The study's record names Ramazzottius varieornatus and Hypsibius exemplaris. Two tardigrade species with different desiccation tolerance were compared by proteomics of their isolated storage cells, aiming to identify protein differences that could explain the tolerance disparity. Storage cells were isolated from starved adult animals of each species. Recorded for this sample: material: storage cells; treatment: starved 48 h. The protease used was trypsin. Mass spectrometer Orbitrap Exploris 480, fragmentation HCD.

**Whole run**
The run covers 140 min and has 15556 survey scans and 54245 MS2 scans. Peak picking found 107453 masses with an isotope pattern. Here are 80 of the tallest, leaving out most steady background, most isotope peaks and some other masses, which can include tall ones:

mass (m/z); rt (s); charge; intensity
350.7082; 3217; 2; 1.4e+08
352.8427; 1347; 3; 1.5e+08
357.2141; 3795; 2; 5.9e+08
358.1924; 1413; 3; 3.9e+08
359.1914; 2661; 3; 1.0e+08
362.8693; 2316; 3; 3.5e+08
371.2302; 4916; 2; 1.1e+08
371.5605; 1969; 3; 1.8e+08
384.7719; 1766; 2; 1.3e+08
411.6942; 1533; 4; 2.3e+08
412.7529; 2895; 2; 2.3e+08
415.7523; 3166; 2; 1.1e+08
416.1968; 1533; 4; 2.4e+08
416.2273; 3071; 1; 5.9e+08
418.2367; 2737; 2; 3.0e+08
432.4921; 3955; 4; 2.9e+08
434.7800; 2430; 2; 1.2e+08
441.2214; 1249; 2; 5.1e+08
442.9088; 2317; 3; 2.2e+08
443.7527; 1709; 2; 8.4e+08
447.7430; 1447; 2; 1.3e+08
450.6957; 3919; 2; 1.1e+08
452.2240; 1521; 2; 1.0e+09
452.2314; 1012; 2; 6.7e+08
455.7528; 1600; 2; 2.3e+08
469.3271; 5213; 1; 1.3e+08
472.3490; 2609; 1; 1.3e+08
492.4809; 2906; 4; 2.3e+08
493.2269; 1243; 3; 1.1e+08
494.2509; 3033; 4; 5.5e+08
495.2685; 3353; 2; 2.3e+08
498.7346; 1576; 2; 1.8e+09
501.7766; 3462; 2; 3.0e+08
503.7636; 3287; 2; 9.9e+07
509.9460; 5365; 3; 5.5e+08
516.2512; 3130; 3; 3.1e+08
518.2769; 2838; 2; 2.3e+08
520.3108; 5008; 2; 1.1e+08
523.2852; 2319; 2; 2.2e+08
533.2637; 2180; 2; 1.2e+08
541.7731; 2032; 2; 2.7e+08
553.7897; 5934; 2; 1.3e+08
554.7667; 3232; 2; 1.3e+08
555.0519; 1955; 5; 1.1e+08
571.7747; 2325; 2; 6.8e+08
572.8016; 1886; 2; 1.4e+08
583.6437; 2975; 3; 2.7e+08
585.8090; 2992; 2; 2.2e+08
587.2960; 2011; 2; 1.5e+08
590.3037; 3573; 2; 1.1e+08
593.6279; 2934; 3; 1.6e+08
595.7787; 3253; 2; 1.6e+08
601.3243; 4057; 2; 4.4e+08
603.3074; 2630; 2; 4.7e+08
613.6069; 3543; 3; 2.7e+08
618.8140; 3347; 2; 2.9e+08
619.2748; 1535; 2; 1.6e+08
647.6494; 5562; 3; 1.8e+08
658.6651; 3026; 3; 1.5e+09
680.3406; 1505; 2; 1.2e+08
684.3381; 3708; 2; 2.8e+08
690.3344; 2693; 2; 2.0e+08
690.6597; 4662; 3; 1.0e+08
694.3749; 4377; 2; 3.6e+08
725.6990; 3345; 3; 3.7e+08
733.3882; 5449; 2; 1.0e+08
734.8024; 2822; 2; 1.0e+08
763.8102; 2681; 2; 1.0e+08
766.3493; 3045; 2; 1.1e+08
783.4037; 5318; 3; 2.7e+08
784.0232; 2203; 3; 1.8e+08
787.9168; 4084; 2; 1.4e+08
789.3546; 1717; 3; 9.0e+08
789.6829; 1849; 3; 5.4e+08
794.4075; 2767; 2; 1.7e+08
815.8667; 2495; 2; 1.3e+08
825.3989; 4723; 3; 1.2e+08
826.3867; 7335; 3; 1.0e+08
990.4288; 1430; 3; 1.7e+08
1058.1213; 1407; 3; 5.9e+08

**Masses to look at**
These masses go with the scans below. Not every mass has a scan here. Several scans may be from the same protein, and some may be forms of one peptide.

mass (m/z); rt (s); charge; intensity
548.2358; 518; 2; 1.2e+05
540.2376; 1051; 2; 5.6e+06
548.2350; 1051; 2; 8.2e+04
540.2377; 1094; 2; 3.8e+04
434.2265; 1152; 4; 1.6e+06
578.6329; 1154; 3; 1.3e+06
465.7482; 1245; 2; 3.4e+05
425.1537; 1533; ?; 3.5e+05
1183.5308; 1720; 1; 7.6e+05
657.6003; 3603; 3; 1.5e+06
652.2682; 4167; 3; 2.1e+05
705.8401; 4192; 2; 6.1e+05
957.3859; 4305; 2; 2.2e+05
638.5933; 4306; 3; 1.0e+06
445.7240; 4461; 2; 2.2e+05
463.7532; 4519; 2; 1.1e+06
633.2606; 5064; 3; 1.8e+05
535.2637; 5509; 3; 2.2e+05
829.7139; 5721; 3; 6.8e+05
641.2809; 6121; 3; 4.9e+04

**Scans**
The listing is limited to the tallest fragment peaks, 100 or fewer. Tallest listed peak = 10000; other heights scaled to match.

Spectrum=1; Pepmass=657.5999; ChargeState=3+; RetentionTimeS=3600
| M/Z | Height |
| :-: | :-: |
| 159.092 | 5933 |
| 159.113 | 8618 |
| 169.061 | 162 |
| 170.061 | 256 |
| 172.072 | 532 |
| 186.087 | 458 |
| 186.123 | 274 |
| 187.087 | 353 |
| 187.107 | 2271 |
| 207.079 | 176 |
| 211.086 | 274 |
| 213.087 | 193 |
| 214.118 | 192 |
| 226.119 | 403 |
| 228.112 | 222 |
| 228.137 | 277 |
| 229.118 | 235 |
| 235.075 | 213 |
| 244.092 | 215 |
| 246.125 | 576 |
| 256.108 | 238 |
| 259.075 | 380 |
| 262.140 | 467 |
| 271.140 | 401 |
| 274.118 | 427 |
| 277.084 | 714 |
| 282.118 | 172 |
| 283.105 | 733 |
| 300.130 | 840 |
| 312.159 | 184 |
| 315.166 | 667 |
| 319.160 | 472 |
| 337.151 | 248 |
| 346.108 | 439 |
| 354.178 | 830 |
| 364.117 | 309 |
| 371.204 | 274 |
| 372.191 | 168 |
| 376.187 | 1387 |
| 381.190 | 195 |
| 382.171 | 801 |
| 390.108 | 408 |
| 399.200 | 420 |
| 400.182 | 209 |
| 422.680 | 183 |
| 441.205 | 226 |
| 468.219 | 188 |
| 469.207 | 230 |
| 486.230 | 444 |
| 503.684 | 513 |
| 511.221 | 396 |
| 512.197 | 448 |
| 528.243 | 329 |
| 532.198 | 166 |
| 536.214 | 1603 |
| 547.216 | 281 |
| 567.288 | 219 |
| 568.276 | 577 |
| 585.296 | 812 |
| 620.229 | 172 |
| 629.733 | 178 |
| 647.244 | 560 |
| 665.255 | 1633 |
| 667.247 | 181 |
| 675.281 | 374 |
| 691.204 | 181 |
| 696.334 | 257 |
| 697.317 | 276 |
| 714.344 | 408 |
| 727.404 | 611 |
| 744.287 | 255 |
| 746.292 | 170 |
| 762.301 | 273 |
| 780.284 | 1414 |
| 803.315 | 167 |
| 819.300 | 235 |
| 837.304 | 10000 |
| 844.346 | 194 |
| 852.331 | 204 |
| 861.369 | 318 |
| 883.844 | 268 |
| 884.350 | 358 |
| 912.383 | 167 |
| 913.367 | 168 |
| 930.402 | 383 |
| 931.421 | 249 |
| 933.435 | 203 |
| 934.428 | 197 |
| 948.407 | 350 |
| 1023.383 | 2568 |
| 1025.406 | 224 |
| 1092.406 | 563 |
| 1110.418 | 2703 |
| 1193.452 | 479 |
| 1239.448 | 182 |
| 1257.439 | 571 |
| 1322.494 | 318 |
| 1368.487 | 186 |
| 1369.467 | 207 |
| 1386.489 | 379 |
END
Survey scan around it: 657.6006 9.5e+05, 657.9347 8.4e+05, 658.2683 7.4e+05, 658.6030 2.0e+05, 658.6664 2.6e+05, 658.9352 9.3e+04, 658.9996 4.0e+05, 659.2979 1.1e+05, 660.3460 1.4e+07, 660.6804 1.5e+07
Assignments:
mz,ion
837.30,y8+
159.11,a2+
159.09,imm(W)
1110.42,y10+
1023.38,y9+
187.11,b2+
665.26,y6+
536.21,y5+
780.28,y7+
376.19,y4+
300.13,internal QGN
354.18,b4-H2O+
585.30,b6+
277.08,internal EM(ox)
315.17,b3+
568.28,b6-NH3+
246.13,internal SW-CO
1257.44,y11+
1092.41,y10-H2O+
647.24,y6-H2O+
172.07,internal GN
503.68,y9-NH3++
1193.45,y11-CH4SO+
319.16,y3+
262.14,y2+
186.09,internal QG
512.20,y9++
486.23,b5+
346.11,internal EM(ox)S-H2O
274.12,internal SW
399.20,internal VQGN
390.11,internal C(cam)GGD
714.34,b7+
271.14,internal GNV
930.40,b9-H2O+
259.08,internal EM(ox)-H2O
1386.49,y12+
884.35,y16-H2O++ isotope
948.41,b9+
861.37,b8+
1322.49,y12-CH4SO+
364.12,internal EM(ox)S
697.32,b7-NH3+
186.12,internal NV-CO
883.84,y16-H2O++
696.33,b7-H2O+
256.11,internal SW-H2O
229.12,internal VE
819.30,y8-H2O+
469.21,b5-NH3+
567.29,b6-H2O+
235.08,internal M(ox)S
400.18,internal GNVE
1369.47,y12-NH3+
844.35,b8-NH3+
214.12,internal NV
468.22,b5-H2O+
1368.49,y12-H2O+
1239.45,y11-H2O+
207.08,internal M(ox)S-CO
620.23,y11-H2O++
372.19,b4+
Candidate sequences:
1. SVQGNVEM(ox)SWGDEC(cam)GGDK | firm
From: Vitellogenin (RvY_01073-1, A0A1D1UL42)

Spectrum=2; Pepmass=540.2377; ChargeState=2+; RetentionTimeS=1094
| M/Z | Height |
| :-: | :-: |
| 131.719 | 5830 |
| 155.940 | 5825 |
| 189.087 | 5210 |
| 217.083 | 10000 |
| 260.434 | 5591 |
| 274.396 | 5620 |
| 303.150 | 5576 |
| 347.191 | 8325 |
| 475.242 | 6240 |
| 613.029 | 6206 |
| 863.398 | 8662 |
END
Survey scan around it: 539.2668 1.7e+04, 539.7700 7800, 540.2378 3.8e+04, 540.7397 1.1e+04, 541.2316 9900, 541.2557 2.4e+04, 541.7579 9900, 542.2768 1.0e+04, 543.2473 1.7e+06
Assignments:
mz,ion
217.08,b2+
863.40,y7+
347.19,y3+
475.24,y4+
189.09,a2+
Candidate sequences:
1. TDEQMQAEK | good
From: Vitellogenin (RvY_01073-1, A0A1D1UL42)

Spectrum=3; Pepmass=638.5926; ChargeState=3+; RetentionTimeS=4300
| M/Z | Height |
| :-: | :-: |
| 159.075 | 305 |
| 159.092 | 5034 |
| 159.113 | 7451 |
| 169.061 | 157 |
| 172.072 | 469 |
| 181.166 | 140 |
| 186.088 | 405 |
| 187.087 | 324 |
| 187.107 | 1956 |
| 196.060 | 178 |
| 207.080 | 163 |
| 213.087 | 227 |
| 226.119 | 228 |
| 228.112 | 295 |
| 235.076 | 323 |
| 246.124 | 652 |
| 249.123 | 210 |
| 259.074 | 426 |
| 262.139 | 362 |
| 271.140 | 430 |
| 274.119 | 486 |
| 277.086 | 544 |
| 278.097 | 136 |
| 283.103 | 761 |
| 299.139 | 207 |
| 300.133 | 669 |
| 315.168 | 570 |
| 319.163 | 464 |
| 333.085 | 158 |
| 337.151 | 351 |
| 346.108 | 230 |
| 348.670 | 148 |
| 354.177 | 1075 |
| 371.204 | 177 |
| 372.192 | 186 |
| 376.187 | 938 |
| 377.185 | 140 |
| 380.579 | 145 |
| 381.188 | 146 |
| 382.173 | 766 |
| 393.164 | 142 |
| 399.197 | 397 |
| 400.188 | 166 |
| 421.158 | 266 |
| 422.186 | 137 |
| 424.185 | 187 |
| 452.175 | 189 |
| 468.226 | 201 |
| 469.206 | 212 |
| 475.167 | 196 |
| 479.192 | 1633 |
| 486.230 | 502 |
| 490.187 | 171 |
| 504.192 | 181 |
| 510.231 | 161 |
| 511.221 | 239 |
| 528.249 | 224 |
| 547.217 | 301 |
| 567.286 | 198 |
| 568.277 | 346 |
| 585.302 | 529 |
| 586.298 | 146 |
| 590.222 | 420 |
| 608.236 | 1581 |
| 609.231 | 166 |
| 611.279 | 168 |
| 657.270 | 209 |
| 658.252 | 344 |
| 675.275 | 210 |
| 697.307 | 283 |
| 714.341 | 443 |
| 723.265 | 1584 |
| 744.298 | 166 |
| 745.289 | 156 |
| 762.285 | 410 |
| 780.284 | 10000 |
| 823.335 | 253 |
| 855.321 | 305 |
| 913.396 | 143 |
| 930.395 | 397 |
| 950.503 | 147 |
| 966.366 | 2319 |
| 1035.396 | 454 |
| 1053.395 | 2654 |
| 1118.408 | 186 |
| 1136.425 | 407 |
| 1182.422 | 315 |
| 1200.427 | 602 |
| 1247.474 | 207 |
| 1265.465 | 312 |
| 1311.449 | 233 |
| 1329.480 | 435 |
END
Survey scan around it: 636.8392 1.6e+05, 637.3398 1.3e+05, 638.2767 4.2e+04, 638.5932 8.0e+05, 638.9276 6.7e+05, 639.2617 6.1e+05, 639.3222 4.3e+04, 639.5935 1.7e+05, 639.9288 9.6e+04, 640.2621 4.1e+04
Compared with scan 1, this peptide measures about 57.02 Da lighter. Shared peaks include that scan's b3+, b4+, b5+, b6+, b7+, y2+, y3+ and y4+. Shifted by that mass: that scan's y5+ to 479.19, y6+ to 608.24, y7+ to 723.27, y8+ to 780.28, y9+ to 966.37.
Assignments:
mz,ion
780.28,y8+
159.11,a2+
159.09,imm(W)
1053.40,y10+
966.37,y9+
187.11,b2+
479.19,y5+
723.27,y7+
608.24,y6+
354.18,b4-H2O+
376.19,y4+
300.13,internal QGN
246.12,internal SW-CO
1200.43,y11+
315.17,b3+
277.09,internal EM(ox)
585.30,b6+
486.23,b5+
274.12,internal SW
172.07,internal GN
319.16,y3+
1035.40,y10-H2O+
714.34,b7+
1329.48,y12+
271.14,internal GNV
259.07,internal EM(ox)-H2O
590.22,y6-H2O+
762.29,y8-H2O+
186.09,internal QG
399.20,internal VQGN
930.40,b9-H2O+
262.14,y2+
568.28,b6-NH3+
235.08,internal M(ox)S
1182.42,y11-H2O+
855.32,y16-H2O++
697.31,b7-NH3+
421.16,internal M(ox)SW
1311.45,y12-H2O+
469.21,b5-NH3+
468.23,b5-H2O+
567.29,b6-H2O+
475.17,y9-NH3++
372.19,b4+
207.08,internal M(ox)S-CO
333.09,internal CGGD
Candidate sequences:
1. SVQGNVEM(ox)SWGDECGGDK | firm
From: Vitellogenin (RvY_01073-1, A0A1D1UL42)

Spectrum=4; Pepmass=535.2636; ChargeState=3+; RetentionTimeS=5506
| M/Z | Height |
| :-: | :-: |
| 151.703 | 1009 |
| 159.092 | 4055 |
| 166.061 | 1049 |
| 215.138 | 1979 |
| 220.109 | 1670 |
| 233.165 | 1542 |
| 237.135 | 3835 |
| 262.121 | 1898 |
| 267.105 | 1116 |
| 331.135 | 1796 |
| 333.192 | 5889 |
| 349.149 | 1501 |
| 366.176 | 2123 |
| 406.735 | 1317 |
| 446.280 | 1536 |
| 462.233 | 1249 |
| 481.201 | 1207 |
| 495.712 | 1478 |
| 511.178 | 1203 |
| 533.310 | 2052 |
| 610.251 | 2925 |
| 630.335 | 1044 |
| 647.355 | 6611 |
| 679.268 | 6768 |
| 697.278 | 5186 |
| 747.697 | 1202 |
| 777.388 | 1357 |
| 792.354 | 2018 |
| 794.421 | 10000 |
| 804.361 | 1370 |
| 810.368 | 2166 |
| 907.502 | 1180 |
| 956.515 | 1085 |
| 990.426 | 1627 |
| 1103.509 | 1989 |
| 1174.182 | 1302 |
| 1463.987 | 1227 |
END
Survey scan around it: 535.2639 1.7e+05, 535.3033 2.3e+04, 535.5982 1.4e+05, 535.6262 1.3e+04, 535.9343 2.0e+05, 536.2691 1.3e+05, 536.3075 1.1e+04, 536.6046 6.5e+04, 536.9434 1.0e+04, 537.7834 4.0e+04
Assignments:
mz,ion
794.42,y6+
679.27,b6-H2O+
647.36,y5+
333.19,y2+
697.28,b6+
159.09,imm(W)
237.14,b2+
610.25,b5+
810.37,b7+
366.18,b3+
533.31,y4+
792.35,b7-H2O+
262.12,internal FN
446.28,y3+
349.15,b6++
777.39,y6-NH3+
462.23,internal SLFN
481.20,b4+
511.18,internal HEDE
907.50,y7+
630.34,y5-NH3+
Candidate sequences:
1. VHEDESLFNSLWK | firm
From: Vitellogenin (RvY_01073-1, A0A1D1UL42)

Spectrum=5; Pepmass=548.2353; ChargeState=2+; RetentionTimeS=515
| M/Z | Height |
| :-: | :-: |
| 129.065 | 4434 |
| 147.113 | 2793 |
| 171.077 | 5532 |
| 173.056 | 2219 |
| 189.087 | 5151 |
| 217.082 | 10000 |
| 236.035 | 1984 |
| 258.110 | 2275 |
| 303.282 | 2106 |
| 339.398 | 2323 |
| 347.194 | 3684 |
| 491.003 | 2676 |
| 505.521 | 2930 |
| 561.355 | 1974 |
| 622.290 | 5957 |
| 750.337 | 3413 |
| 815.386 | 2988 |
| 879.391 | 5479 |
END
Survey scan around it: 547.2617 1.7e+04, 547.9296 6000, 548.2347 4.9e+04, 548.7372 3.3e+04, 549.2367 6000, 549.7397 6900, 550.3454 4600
Against scan 2, this peptide measures about 16.00 Da heavier. Recurring here: that scan's b2+ and y3+. Moved by the same mass: that scan's y7+ to 879.39.
Assignments:
mz,ion
217.08,b2+
622.29,y5+
879.39,y7+
189.09,a2+
347.19,y3+
750.34,y6+
815.39,y7-CH4SO+
147.11,y1+
258.11,internal EQ
Candidate sequences:
1. TDEQM(ox)QAEK | firm
From: Vitellogenin (RvY_01073-1, A0A1D1UL42)

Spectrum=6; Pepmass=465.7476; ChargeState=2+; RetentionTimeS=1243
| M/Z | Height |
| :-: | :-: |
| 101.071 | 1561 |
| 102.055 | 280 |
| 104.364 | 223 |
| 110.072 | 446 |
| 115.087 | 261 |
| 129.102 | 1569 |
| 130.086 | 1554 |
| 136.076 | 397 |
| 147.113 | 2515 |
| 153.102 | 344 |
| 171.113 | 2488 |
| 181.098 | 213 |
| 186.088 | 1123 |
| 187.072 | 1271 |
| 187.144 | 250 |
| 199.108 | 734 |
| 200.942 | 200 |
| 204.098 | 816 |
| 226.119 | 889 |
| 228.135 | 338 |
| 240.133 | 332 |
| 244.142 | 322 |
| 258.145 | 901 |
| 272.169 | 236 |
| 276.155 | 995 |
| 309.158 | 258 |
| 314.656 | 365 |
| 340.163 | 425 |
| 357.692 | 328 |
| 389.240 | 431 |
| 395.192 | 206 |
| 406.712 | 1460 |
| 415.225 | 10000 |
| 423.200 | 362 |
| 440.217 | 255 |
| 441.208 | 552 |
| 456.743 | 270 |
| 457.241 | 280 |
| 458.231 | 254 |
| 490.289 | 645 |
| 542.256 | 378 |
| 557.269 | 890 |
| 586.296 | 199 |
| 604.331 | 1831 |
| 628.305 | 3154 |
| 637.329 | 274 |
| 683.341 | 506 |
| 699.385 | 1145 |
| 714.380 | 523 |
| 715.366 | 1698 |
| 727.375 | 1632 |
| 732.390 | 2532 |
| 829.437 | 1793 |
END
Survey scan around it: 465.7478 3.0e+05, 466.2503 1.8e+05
Assignments:
mz,ion
415.23,y7++
732.39,y6+
147.11,y1+
171.11,a2+
604.33,y5+
829.44,y7+
715.37,y6-NH3+
129.10,y1-H2O+
101.07,imm(Q)
130.09,y1-NH3+
406.71,y7-NH3++
276.16,y2+
258.15,y2-H2O+
226.12,internal PQ
199.11,b2+
490.29,y4+
441.21,b4+
714.38,y6-H2O+
683.34,internal PQNTLE
389.24,y3+
340.16,internal PQN
542.26,b5+
423.20,b4-H2O+
357.69,y6-H2O++
102.06,imm(E)
457.24,p-NH3++
637.33,b6-H2O+
456.74,p-H2O++
309.16,b3-H2O+
181.10,b2-H2O+
Candidate sequences:
1. TPQNTLEK | firm
From: Vitellogenin (RvY_01073-1, A0A1D1UL42)

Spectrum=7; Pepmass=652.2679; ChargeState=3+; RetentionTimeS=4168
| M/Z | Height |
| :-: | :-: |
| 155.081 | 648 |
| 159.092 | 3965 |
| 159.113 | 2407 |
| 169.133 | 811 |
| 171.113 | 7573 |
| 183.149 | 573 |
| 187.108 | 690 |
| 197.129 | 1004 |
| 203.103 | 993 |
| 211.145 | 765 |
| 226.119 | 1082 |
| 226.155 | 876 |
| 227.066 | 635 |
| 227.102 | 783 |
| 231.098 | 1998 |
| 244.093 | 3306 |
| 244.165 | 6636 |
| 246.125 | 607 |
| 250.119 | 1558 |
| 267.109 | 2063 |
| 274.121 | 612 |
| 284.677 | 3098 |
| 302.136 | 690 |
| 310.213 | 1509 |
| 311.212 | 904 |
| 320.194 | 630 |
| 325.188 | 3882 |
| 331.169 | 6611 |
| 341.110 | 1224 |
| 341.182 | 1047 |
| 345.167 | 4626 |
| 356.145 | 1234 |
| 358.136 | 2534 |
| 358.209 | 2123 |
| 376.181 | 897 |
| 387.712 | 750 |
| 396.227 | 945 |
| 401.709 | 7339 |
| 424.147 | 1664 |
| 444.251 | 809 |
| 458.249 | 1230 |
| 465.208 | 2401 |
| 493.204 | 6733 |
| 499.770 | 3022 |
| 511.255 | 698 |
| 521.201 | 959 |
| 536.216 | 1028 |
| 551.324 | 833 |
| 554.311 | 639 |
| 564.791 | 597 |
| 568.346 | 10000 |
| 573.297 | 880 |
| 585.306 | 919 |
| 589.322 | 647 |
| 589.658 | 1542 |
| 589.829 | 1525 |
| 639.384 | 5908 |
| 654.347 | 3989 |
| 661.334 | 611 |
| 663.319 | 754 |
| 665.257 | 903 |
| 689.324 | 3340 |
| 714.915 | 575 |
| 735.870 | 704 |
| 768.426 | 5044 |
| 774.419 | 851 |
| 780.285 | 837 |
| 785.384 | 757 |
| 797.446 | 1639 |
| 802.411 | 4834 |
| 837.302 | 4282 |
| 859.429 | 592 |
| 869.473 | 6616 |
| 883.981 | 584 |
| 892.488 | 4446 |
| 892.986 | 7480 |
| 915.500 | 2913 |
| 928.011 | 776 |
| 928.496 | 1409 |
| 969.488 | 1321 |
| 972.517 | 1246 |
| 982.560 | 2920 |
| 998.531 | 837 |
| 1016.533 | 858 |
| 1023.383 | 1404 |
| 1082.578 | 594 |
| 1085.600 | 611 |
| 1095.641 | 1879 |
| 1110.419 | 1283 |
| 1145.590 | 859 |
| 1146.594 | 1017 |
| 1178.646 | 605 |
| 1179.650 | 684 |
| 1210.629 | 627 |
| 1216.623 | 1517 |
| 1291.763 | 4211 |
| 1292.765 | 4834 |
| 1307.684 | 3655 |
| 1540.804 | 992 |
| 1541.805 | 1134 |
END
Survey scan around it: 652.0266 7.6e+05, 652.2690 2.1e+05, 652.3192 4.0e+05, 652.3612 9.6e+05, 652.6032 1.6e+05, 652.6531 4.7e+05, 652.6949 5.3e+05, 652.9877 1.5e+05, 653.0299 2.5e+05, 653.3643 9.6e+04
Against scan 1, this peptide measures about 16.00 Da lighter. Shared peaks include that scan's b6+, y4+, y5+, y6+, y7+, y8+, y9+ and y10+.
Assignments:
mz,ion
837.30,y8+
159.09,imm(W)
159.11,a2+
1023.38,y9+
1110.42,y10+
536.22,y5+
585.31,b6+
665.26,y6+
376.18,y4+
780.29,y7+
187.11,b2+
302.14,y3-NH3+
Candidate sequences:
1. SVQGNVEMSWGDEC(cam)GGDK | good
From: Vitellogenin (RvY_01073-1, A0A1D1UL42)

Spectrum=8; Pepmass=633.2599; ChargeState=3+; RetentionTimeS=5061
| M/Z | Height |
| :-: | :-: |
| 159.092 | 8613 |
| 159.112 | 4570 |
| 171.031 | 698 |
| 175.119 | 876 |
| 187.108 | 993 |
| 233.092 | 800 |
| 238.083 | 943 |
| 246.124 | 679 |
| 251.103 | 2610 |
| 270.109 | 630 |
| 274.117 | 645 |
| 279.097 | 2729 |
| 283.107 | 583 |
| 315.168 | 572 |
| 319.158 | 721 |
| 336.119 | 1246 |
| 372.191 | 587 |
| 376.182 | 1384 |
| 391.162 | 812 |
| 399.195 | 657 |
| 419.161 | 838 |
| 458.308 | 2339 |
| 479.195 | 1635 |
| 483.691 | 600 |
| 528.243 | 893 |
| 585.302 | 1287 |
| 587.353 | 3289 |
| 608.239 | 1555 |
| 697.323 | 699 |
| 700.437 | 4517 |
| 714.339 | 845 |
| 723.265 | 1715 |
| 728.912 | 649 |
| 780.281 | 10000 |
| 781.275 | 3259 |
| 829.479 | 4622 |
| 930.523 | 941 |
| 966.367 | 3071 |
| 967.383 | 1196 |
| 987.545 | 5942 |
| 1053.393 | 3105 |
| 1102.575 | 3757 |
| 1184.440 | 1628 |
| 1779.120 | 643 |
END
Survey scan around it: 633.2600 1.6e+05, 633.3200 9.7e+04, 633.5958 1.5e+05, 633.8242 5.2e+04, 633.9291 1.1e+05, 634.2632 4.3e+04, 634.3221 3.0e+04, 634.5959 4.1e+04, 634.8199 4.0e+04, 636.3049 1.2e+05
Against scan 7, the neutral mass is about 57.02 Da lighter. Recurring here: that scan's b2+, b6+ and y4+. Moved by the same mass: scan 7's y5+ to 479.20, y6+ to 608.24, y7+ to 723.27, y8+ to 780.28, y9+ to 966.37.
Assignments:
mz,ion
780.28,y8+
159.09,imm(W)
159.11,a2+
1053.39,y10+
966.37,y9+
723.27,y7+
479.20,y5+
1184.44,y11+
608.24,y6+
376.18,y4+
585.30,b6+
187.11,b2+
714.34,b7+
319.16,y3+
697.32,b7-NH3+
246.12,internal SW-CO
274.12,internal SW
483.69,y9++
372.19,b4+
315.17,b3+
Candidate sequences:
1. SVQGNVEMSWGDECGGDK | firm
From: Vitellogenin (RvY_01073-1, A0A1D1UL42)

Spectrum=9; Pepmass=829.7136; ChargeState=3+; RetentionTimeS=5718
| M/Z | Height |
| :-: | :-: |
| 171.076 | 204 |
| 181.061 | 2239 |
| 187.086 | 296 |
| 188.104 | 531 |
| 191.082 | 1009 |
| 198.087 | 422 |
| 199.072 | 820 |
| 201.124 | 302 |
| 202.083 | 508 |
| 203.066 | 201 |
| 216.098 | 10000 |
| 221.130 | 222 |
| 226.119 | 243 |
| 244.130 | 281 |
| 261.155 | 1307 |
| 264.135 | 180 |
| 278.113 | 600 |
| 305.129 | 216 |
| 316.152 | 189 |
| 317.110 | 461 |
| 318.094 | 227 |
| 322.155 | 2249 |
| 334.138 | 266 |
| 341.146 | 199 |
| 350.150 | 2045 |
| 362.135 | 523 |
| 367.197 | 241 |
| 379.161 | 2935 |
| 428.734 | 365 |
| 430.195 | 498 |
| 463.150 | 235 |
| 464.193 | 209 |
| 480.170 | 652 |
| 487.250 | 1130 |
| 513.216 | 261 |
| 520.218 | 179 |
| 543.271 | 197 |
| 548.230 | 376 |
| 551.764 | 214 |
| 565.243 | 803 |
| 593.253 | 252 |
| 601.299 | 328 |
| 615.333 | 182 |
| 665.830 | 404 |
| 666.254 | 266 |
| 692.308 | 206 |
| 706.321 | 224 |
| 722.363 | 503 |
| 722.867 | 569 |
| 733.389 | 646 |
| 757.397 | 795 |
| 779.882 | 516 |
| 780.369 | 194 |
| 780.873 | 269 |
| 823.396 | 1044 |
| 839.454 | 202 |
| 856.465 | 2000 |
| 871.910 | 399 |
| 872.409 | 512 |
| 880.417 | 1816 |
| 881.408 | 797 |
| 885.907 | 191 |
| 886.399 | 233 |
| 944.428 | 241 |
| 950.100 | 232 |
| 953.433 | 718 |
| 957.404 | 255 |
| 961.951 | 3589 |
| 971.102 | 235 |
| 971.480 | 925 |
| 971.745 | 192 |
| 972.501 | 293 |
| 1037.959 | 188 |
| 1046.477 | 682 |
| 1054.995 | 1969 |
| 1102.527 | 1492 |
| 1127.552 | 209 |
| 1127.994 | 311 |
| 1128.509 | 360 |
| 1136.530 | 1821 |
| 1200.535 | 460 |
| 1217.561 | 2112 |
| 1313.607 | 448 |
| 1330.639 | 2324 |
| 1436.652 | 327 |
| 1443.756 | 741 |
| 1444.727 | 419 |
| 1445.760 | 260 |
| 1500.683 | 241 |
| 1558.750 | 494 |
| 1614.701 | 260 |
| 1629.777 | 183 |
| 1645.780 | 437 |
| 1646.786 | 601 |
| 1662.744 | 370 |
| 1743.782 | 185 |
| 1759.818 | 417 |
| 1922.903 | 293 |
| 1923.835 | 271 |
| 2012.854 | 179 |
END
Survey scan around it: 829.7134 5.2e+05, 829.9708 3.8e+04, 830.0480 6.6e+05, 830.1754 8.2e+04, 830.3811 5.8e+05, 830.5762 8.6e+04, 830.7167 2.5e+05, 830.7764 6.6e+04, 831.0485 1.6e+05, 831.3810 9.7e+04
Assignments:
mz,ion
216.10,b2+
961.95,y16++
379.16,b3+
1330.64,y11+
322.16,internal YW-CO
1217.56,y10+
350.15,internal YW
856.47,y7+
1055.00,y17++
1136.53,y18++
880.42,y15++
1102.53,y9+
261.16,y2+
487.25,y4+
823.40,y14++
971.48,y8+
199.07,b2-NH3+
565.24,b4+
757.40,y6+
953.43,y16-NH3++
1046.48,y17-NH3++
480.17,internal YNSD
1646.79,y14+ isotope
278.11,internal YN
722.87,y12++ isotope
188.10,a2+
362.14,b3-NH3+
779.88,y13++
872.41,y15-NH3++ isotope
202.08,internal NS
722.36,y12++
430.20,internal NSDI
1558.75,y13+
317.11,internal NSD
1200.54,y19++
1313.61,y11-NH3+
1645.78,y14+
198.09,b2-H2O+
1759.82,y15+
665.83,y11++
871.91,y15-NH3++
428.73,y7++
601.30,y5+
1127.99,y18-NH3++
187.09,y3-NH3++
1922.90,y16+
244.13,y4++
513.22,internal YWY
551.76,y9++
464.19,internal WYN
203.07,internal SD
341.15,internal NPE
316.15,internal SDI
Candidate sequences:
1. SQYWYNSDILDMDVRNPENK | firm
From: Vitellogenin (RvY_01073-1, A0A1D1UL42)

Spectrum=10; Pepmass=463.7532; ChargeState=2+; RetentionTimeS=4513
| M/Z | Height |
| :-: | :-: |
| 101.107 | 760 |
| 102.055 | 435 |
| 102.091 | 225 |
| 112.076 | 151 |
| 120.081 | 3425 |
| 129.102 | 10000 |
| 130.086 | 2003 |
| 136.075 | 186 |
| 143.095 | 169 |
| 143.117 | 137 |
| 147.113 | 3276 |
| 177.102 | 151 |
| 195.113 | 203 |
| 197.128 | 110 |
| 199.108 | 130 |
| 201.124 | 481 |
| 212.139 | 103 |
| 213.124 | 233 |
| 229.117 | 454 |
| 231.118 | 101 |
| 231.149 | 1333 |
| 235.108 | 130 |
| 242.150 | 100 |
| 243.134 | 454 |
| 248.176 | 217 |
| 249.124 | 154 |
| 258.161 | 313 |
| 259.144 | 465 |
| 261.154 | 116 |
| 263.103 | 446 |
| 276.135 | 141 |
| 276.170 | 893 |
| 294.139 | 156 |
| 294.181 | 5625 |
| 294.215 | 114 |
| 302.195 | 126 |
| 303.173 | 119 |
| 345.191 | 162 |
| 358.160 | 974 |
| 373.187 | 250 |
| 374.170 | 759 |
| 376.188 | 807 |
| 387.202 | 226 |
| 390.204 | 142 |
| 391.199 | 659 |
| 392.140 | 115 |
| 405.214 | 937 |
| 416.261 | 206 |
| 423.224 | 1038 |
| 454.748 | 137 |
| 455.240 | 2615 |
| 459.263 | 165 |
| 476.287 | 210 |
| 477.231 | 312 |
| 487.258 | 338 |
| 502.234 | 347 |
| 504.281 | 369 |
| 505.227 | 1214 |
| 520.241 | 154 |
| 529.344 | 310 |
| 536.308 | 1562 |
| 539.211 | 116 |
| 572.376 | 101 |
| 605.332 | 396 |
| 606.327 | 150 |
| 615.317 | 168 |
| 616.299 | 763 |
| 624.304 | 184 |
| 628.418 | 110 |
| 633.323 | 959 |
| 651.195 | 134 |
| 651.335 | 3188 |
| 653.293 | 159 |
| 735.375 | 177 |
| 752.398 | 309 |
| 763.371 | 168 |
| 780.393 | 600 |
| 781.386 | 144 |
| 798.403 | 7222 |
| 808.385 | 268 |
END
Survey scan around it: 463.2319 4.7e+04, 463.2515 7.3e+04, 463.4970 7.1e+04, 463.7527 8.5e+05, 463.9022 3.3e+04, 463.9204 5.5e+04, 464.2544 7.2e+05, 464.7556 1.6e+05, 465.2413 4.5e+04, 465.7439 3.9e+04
Assignments:
mz,ion
129.10,y1-H2O+
798.40,y6+
294.18,y2+
120.08,imm(F)
147.11,y1+
651.34,y5+
455.24,p-NH3++
130.09,y1-NH3+
536.31,y4+
505.23,internal FDIE
423.22,y3+
358.16,internal DIE
633.32,b5+
405.21,y3-H2O+
276.17,b2+
376.19,internal FDI
616.30,b5-NH3+
101.11,a1+
374.17,b3-NH3+
391.20,b3+
780.39,b6+
201.12,internal DI-CO
259.14,b2-NH3+
229.12,internal DI
243.13,internal IE
263.10,internal FD
102.06,imm(E)
605.33,a5+
504.28,b4+
487.26,b4-NH3+
258.16,b2-H2O+
752.40,a6+
373.19,b3-H2O+
248.18,a2+
476.29,a4+
763.37,b6-NH3+
615.32,b5-H2O+
390.20,internal IEF
454.75,p-H2O++
235.11,internal FD-CO
Candidate sequences:
1. KFDIEFK | firm
From: Vitellogenin (RvY_01073-1, A0A1D1UL42)

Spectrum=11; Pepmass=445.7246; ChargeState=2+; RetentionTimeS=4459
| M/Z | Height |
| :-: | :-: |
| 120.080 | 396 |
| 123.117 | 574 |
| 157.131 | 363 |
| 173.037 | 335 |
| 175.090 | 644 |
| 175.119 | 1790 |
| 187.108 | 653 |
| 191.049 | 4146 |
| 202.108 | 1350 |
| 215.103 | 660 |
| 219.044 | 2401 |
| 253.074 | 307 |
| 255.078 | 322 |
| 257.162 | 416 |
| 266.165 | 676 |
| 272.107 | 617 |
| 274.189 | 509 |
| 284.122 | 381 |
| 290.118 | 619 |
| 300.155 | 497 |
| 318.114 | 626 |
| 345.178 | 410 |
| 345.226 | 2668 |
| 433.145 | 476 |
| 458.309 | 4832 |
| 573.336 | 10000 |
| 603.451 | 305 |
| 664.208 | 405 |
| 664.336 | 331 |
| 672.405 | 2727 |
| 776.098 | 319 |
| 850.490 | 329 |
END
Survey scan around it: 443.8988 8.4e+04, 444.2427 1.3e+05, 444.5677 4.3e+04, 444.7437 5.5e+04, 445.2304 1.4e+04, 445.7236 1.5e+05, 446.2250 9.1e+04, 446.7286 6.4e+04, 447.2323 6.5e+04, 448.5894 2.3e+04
Assignments:
mz,ion
573.34,y5+
458.31,y4+
191.05,a2+
672.41,y6+
345.23,y3+
219.04,b2+
175.12,y1+
215.10,internal VD
187.11,internal VD-CO
318.11,b3+
290.12,a3+
274.19,y2+
300.16,internal DLA
433.15,b4+
257.16,y2-NH3+
Candidate sequences:
1. DCVDLAVR | firm
From: Vitellogenin (RvY_01073-1, A0A1D1UL42)

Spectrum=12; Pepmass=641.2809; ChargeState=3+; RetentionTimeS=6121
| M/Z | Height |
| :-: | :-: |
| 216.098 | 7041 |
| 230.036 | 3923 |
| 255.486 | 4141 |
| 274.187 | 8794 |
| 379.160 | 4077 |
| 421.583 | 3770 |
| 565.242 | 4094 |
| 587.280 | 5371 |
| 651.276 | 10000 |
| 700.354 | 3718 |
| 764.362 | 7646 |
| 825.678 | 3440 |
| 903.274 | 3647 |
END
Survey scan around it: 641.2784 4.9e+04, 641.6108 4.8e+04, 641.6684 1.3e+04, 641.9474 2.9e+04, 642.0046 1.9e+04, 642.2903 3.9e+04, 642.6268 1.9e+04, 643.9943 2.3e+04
Compared with scan 9, this peptide measures about 565.30 Da lighter. Recurring here: that scan's b2+, b3+ and b4+.
Assignments:
mz,ion
651.28,y5+
274.19,y2+
764.36,y6+
216.10,b2+
587.28,y5-CH4SO+
565.24,b4+
379.16,b3+
Candidate sequences:
1. SQYWYN(deam)SDILDM(ox)DVR | good
From: Vitellogenin (RvY_01073-1, A0A1D1UL42)

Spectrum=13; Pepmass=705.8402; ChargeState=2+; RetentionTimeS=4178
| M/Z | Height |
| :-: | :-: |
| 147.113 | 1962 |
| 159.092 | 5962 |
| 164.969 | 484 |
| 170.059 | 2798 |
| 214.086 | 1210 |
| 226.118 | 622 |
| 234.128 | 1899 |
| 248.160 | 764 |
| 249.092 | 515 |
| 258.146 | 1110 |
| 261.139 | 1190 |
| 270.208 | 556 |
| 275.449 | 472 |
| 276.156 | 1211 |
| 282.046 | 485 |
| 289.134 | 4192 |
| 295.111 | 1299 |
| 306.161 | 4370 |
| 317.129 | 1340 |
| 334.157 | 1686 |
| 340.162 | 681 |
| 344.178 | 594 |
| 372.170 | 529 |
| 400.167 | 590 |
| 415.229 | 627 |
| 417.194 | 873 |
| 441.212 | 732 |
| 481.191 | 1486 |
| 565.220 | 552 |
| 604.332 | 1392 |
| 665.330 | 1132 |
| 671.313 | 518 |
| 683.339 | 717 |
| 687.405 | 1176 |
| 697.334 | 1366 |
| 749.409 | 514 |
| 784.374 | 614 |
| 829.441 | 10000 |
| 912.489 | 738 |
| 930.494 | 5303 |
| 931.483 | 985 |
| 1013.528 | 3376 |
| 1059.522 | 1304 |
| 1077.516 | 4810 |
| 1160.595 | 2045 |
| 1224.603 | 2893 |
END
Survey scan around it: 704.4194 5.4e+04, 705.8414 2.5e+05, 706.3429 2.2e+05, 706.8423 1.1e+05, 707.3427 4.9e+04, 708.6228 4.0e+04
Compared with scan 6, the neutral mass is about 480.19 Da heavier. The peaks in common include that scan's y1+, y2+, y5+, y7+ and y7++.
Assignments:
mz,ion
829.44,y7+
159.09,imm(W)
930.49,y8+
1077.52,y9+
306.16,a2+
1013.53,y9-CH4SO+
1224.60,y10+
1160.60,y10-CH4SO+
147.11,y1+
334.16,b2+
481.19,b3+
604.33,y5+
697.33,p-NH3++
1059.52,y9-H2O+
295.11,internal FM(ox)
276.16,y2+
258.15,y2-H2O+
417.19,b3-CH4SO+
912.49,y8-H2O+
441.21,internal TPQN
683.34,internal PQNTLE
340.16,internal PQN
415.23,y7++
226.12,internal PQ
249.09,internal M(ox)T
Candidate sequences:
1. WFM(ox)TPQNTLEK | firm
From: Vitellogenin (RvY_01073-1, A0A1D1UL42)

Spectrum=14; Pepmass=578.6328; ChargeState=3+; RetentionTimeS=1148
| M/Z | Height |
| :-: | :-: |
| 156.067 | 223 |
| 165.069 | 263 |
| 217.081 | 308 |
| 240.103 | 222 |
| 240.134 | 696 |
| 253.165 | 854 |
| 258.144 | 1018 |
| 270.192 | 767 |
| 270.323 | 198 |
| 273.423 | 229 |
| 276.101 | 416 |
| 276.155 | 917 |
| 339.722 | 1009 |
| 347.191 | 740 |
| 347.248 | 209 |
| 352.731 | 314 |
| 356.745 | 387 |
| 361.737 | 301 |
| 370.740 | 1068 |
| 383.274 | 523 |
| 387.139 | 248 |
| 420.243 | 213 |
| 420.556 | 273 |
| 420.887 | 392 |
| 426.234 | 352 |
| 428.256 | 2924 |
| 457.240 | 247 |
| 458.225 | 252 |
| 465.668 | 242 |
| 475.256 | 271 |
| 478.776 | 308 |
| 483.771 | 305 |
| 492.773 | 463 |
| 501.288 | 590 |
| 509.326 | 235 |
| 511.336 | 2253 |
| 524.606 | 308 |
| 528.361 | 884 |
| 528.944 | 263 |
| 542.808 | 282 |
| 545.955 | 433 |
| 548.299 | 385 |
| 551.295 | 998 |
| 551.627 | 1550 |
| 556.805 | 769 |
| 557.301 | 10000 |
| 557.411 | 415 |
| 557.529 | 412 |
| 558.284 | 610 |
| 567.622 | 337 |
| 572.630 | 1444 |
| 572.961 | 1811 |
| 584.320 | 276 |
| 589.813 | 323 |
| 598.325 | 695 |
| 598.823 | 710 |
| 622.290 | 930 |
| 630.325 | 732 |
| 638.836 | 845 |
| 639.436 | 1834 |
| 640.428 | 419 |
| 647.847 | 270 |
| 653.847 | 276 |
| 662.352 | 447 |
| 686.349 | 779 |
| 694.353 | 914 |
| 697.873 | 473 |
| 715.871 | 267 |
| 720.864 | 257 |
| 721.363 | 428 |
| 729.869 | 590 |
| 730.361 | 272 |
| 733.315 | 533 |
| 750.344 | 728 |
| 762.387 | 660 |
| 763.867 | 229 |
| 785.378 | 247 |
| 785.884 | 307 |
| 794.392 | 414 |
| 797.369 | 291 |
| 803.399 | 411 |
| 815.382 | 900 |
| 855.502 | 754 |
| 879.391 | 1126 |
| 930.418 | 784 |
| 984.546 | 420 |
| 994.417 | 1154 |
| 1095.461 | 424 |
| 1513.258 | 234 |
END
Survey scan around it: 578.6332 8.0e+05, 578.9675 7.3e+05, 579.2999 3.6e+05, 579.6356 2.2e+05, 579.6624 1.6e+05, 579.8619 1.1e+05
Relative to scan 5, the neutral mass is about 638.42 Da heavier. The peaks in common include scan 5's y3+, y5+, y6+ and y7+. Shifted by that mass: that scan's b2+ to 855.50 (b7+ here).
Assignments:
mz,ion
557.30,p-CH4SO+++
428.26,b7++
511.34,b4+
639.44,b5+
572.96,p-NH3+++
572.63,p-H2O+++
994.42,y8+
879.39,y7+
370.74,b6++
258.14,y2-H2O+
622.29,y5+
276.16,y2+
694.35,b11++
253.17,b2-NH3+
930.42,y8-CH4SO+
686.35,y6-CH4SO+
556.81,b9++
270.19,b2+
855.50,b7+
347.19,y3+
630.33,b10++
750.34,y6+
558.28,y5-CH4SO+
729.87,b12++
733.32,y6-NH3+
383.27,b3+
492.77,b8++
721.36,b12-NH3++
1095.46,y9+
984.55,b8+
276.10,internal QM(ox)
794.39,b13++
548.30,b9-NH3++
217.08,internal TD
785.88,b13-NH3++
483.77,b8-H2O++
361.74,b6-H2O++
475.26,y4+
720.86,b12-H2O++
458.23,y4-NH3+
457.24,y4-H2O+
785.38,b13-H2O++
Candidate sequences:
1. IRIQKTDEQM(ox)QAEK | firm
From: Vitellogenin (RvY_01073-1, A0A1D1UL42)

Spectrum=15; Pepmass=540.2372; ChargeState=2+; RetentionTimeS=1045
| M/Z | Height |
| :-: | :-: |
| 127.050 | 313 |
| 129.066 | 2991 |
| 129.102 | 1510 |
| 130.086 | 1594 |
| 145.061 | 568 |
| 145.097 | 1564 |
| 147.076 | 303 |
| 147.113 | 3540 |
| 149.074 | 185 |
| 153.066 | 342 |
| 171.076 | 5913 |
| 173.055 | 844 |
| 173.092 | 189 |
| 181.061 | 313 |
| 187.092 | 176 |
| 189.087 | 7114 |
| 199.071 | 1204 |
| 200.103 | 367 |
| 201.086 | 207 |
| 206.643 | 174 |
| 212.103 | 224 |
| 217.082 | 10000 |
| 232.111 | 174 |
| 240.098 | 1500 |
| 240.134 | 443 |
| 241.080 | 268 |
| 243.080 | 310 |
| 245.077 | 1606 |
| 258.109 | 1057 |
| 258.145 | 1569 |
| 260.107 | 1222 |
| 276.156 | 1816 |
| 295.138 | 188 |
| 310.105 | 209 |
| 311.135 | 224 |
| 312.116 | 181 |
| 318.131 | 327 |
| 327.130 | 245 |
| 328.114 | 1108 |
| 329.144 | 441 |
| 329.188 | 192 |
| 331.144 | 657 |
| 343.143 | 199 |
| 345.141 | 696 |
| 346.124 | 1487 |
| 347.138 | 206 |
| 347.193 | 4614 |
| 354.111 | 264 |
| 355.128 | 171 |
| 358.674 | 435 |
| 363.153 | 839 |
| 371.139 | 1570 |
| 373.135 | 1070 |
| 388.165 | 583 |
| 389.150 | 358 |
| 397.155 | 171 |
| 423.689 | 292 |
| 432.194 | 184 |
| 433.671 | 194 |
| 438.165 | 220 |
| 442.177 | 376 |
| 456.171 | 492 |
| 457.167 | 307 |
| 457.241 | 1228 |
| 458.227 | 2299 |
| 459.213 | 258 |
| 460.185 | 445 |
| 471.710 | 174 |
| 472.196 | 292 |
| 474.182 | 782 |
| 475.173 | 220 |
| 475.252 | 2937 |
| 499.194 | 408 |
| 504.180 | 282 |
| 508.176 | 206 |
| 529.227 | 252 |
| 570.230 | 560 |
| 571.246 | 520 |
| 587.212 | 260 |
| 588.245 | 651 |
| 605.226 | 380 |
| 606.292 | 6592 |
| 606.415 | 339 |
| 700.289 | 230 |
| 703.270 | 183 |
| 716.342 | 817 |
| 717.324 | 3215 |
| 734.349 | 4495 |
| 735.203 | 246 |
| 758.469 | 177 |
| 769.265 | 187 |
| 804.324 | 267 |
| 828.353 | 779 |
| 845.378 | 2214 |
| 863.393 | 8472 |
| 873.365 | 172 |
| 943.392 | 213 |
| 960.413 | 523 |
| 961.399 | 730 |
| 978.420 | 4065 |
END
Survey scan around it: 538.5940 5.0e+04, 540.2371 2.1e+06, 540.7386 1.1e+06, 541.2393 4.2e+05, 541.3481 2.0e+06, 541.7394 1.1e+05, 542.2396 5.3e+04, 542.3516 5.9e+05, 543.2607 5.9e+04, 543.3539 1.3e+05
The same precursor as scan 2. The peaks in common include scan 2's b2+, y3+, y4+ and y7+.
Assignments:
mz,ion
217.08,b2+
863.39,y7+
189.09,a2+
606.29,y5+
347.19,y3+
734.35,y6+
978.42,y8+
147.11,y1+
717.32,y6-NH3+
475.25,y4+
458.23,y4-NH3+
845.38,y7-H2O+
276.16,y2+
245.08,internal DE
130.09,y1-NH3+
371.14,internal EQM-H2O
258.15,y2-H2O+
129.10,y1-H2O+
240.10,internal EQ-H2O
346.12,b3+
457.24,y4-H2O+
260.11,internal QM
199.07,b2-H2O+
328.11,b3-H2O+
373.14,internal DEQ
258.11,internal EQ
716.34,y6-H2O+
474.18,b4+
961.40,y8-NH3+
331.14,internal MQA
388.17,internal QMQ
960.41,y8-H2O+
456.17,b4-H2O+
460.19,internal MQAE
329.14,internal QAE
358.67,y6-H2O++
605.23,b5+
200.10,internal QA
389.15,internal EQM
318.13,a3+
423.69,y7-NH3++
804.32,b7+
587.21,b5-H2O+
311.14,internal QAE-H2O
201.09,internal AE
173.09,internal AE-CO
295.14,y5-NH3++
232.11,internal QM-CO
Candidate sequences:
1. TDEQMQAEK | firm
From: Vitellogenin (RvY_01073-1, A0A1D1UL42)

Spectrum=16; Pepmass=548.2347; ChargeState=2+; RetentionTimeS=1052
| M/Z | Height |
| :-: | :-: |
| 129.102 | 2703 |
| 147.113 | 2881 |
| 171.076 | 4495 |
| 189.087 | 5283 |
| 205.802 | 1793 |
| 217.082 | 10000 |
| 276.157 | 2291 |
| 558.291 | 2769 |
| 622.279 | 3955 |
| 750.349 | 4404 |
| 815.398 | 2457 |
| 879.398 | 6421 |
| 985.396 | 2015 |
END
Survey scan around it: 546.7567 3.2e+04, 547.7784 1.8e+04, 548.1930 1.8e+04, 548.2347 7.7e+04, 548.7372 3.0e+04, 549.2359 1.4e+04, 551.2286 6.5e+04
The same precursor as scan 5, but 9 min later. The peaks in common include that scan's b2+, y1+, y5+, y6+ and y7+.
Assignments:
mz,ion
217.08,b2+
879.40,y7+
189.09,a2+
750.35,y6+
622.28,y5+
147.11,y1+
558.29,y5-CH4SO+
129.10,y1-H2O+
815.40,y7-CH4SO+
276.16,y2+
Candidate sequences:
1. TDEQM(ox)QAEK | firm
From: Vitellogenin (RvY_01073-1, A0A1D1UL42)

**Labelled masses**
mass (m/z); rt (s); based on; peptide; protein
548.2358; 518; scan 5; TDEQM(ox)QAEK; Vitellogenin (A0A1D1UL42)
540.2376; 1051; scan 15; TDEQMQAEK; Vitellogenin (A0A1D1UL42)
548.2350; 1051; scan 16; TDEQM(ox)QAEK; Vitellogenin (A0A1D1UL42)
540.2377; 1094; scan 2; TDEQMQAEK; Vitellogenin (A0A1D1UL42)
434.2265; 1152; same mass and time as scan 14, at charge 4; IRIQKTDEQM(ox)QAEK; Vitellogenin (A0A1D1UL42)
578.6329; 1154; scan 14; IRIQKTDEQM(ox)QAEK; Vitellogenin (A0A1D1UL42)
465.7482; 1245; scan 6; TPQNTLEK; Vitellogenin (A0A1D1UL42)
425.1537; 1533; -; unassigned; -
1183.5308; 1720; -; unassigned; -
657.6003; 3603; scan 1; SVQGNVEM(ox)SWGDEC(cam)GGDK; Vitellogenin (A0A1D1UL42)
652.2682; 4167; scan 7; SVQGNVEMSWGDEC(cam)GGDK; Vitellogenin (A0A1D1UL42)
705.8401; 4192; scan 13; WFM(ox)TPQNTLEK; Vitellogenin (A0A1D1UL42)
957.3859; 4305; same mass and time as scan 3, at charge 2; SVQGNVEM(ox)SWGDECGGDK; Vitellogenin (A0A1D1UL42)
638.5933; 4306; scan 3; SVQGNVEM(ox)SWGDECGGDK; Vitellogenin (A0A1D1UL42)
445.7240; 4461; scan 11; DCVDLAVR; Vitellogenin (A0A1D1UL42)
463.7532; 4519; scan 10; KFDIEFK; Vitellogenin (A0A1D1UL42)
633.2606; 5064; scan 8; SVQGNVEMSWGDECGGDK; Vitellogenin (A0A1D1UL42)
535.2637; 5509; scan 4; VHEDESLFNSLWK; Vitellogenin (A0A1D1UL42)
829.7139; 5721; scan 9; SQYWYNSDILDMDVRNPENK; Vitellogenin (A0A1D1UL42)
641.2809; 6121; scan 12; SQYWYN(deam)SDILDM(ox)DVR; Vitellogenin (A0A1D1UL42)

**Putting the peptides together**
- Scans 1, 2, 3, 4, 5, 6, 7, 8, 9, 10, 11, 12, 13, 14, 15 and 16: 10 peptides of Vitellogenin (RvY_01073-1, A0A1D1UL42). These scans cover residues 1352-1380, 1386-1399, 1418-1430, 1445-1452, 1460-1466 and 1485-1504 of its 1785 residues.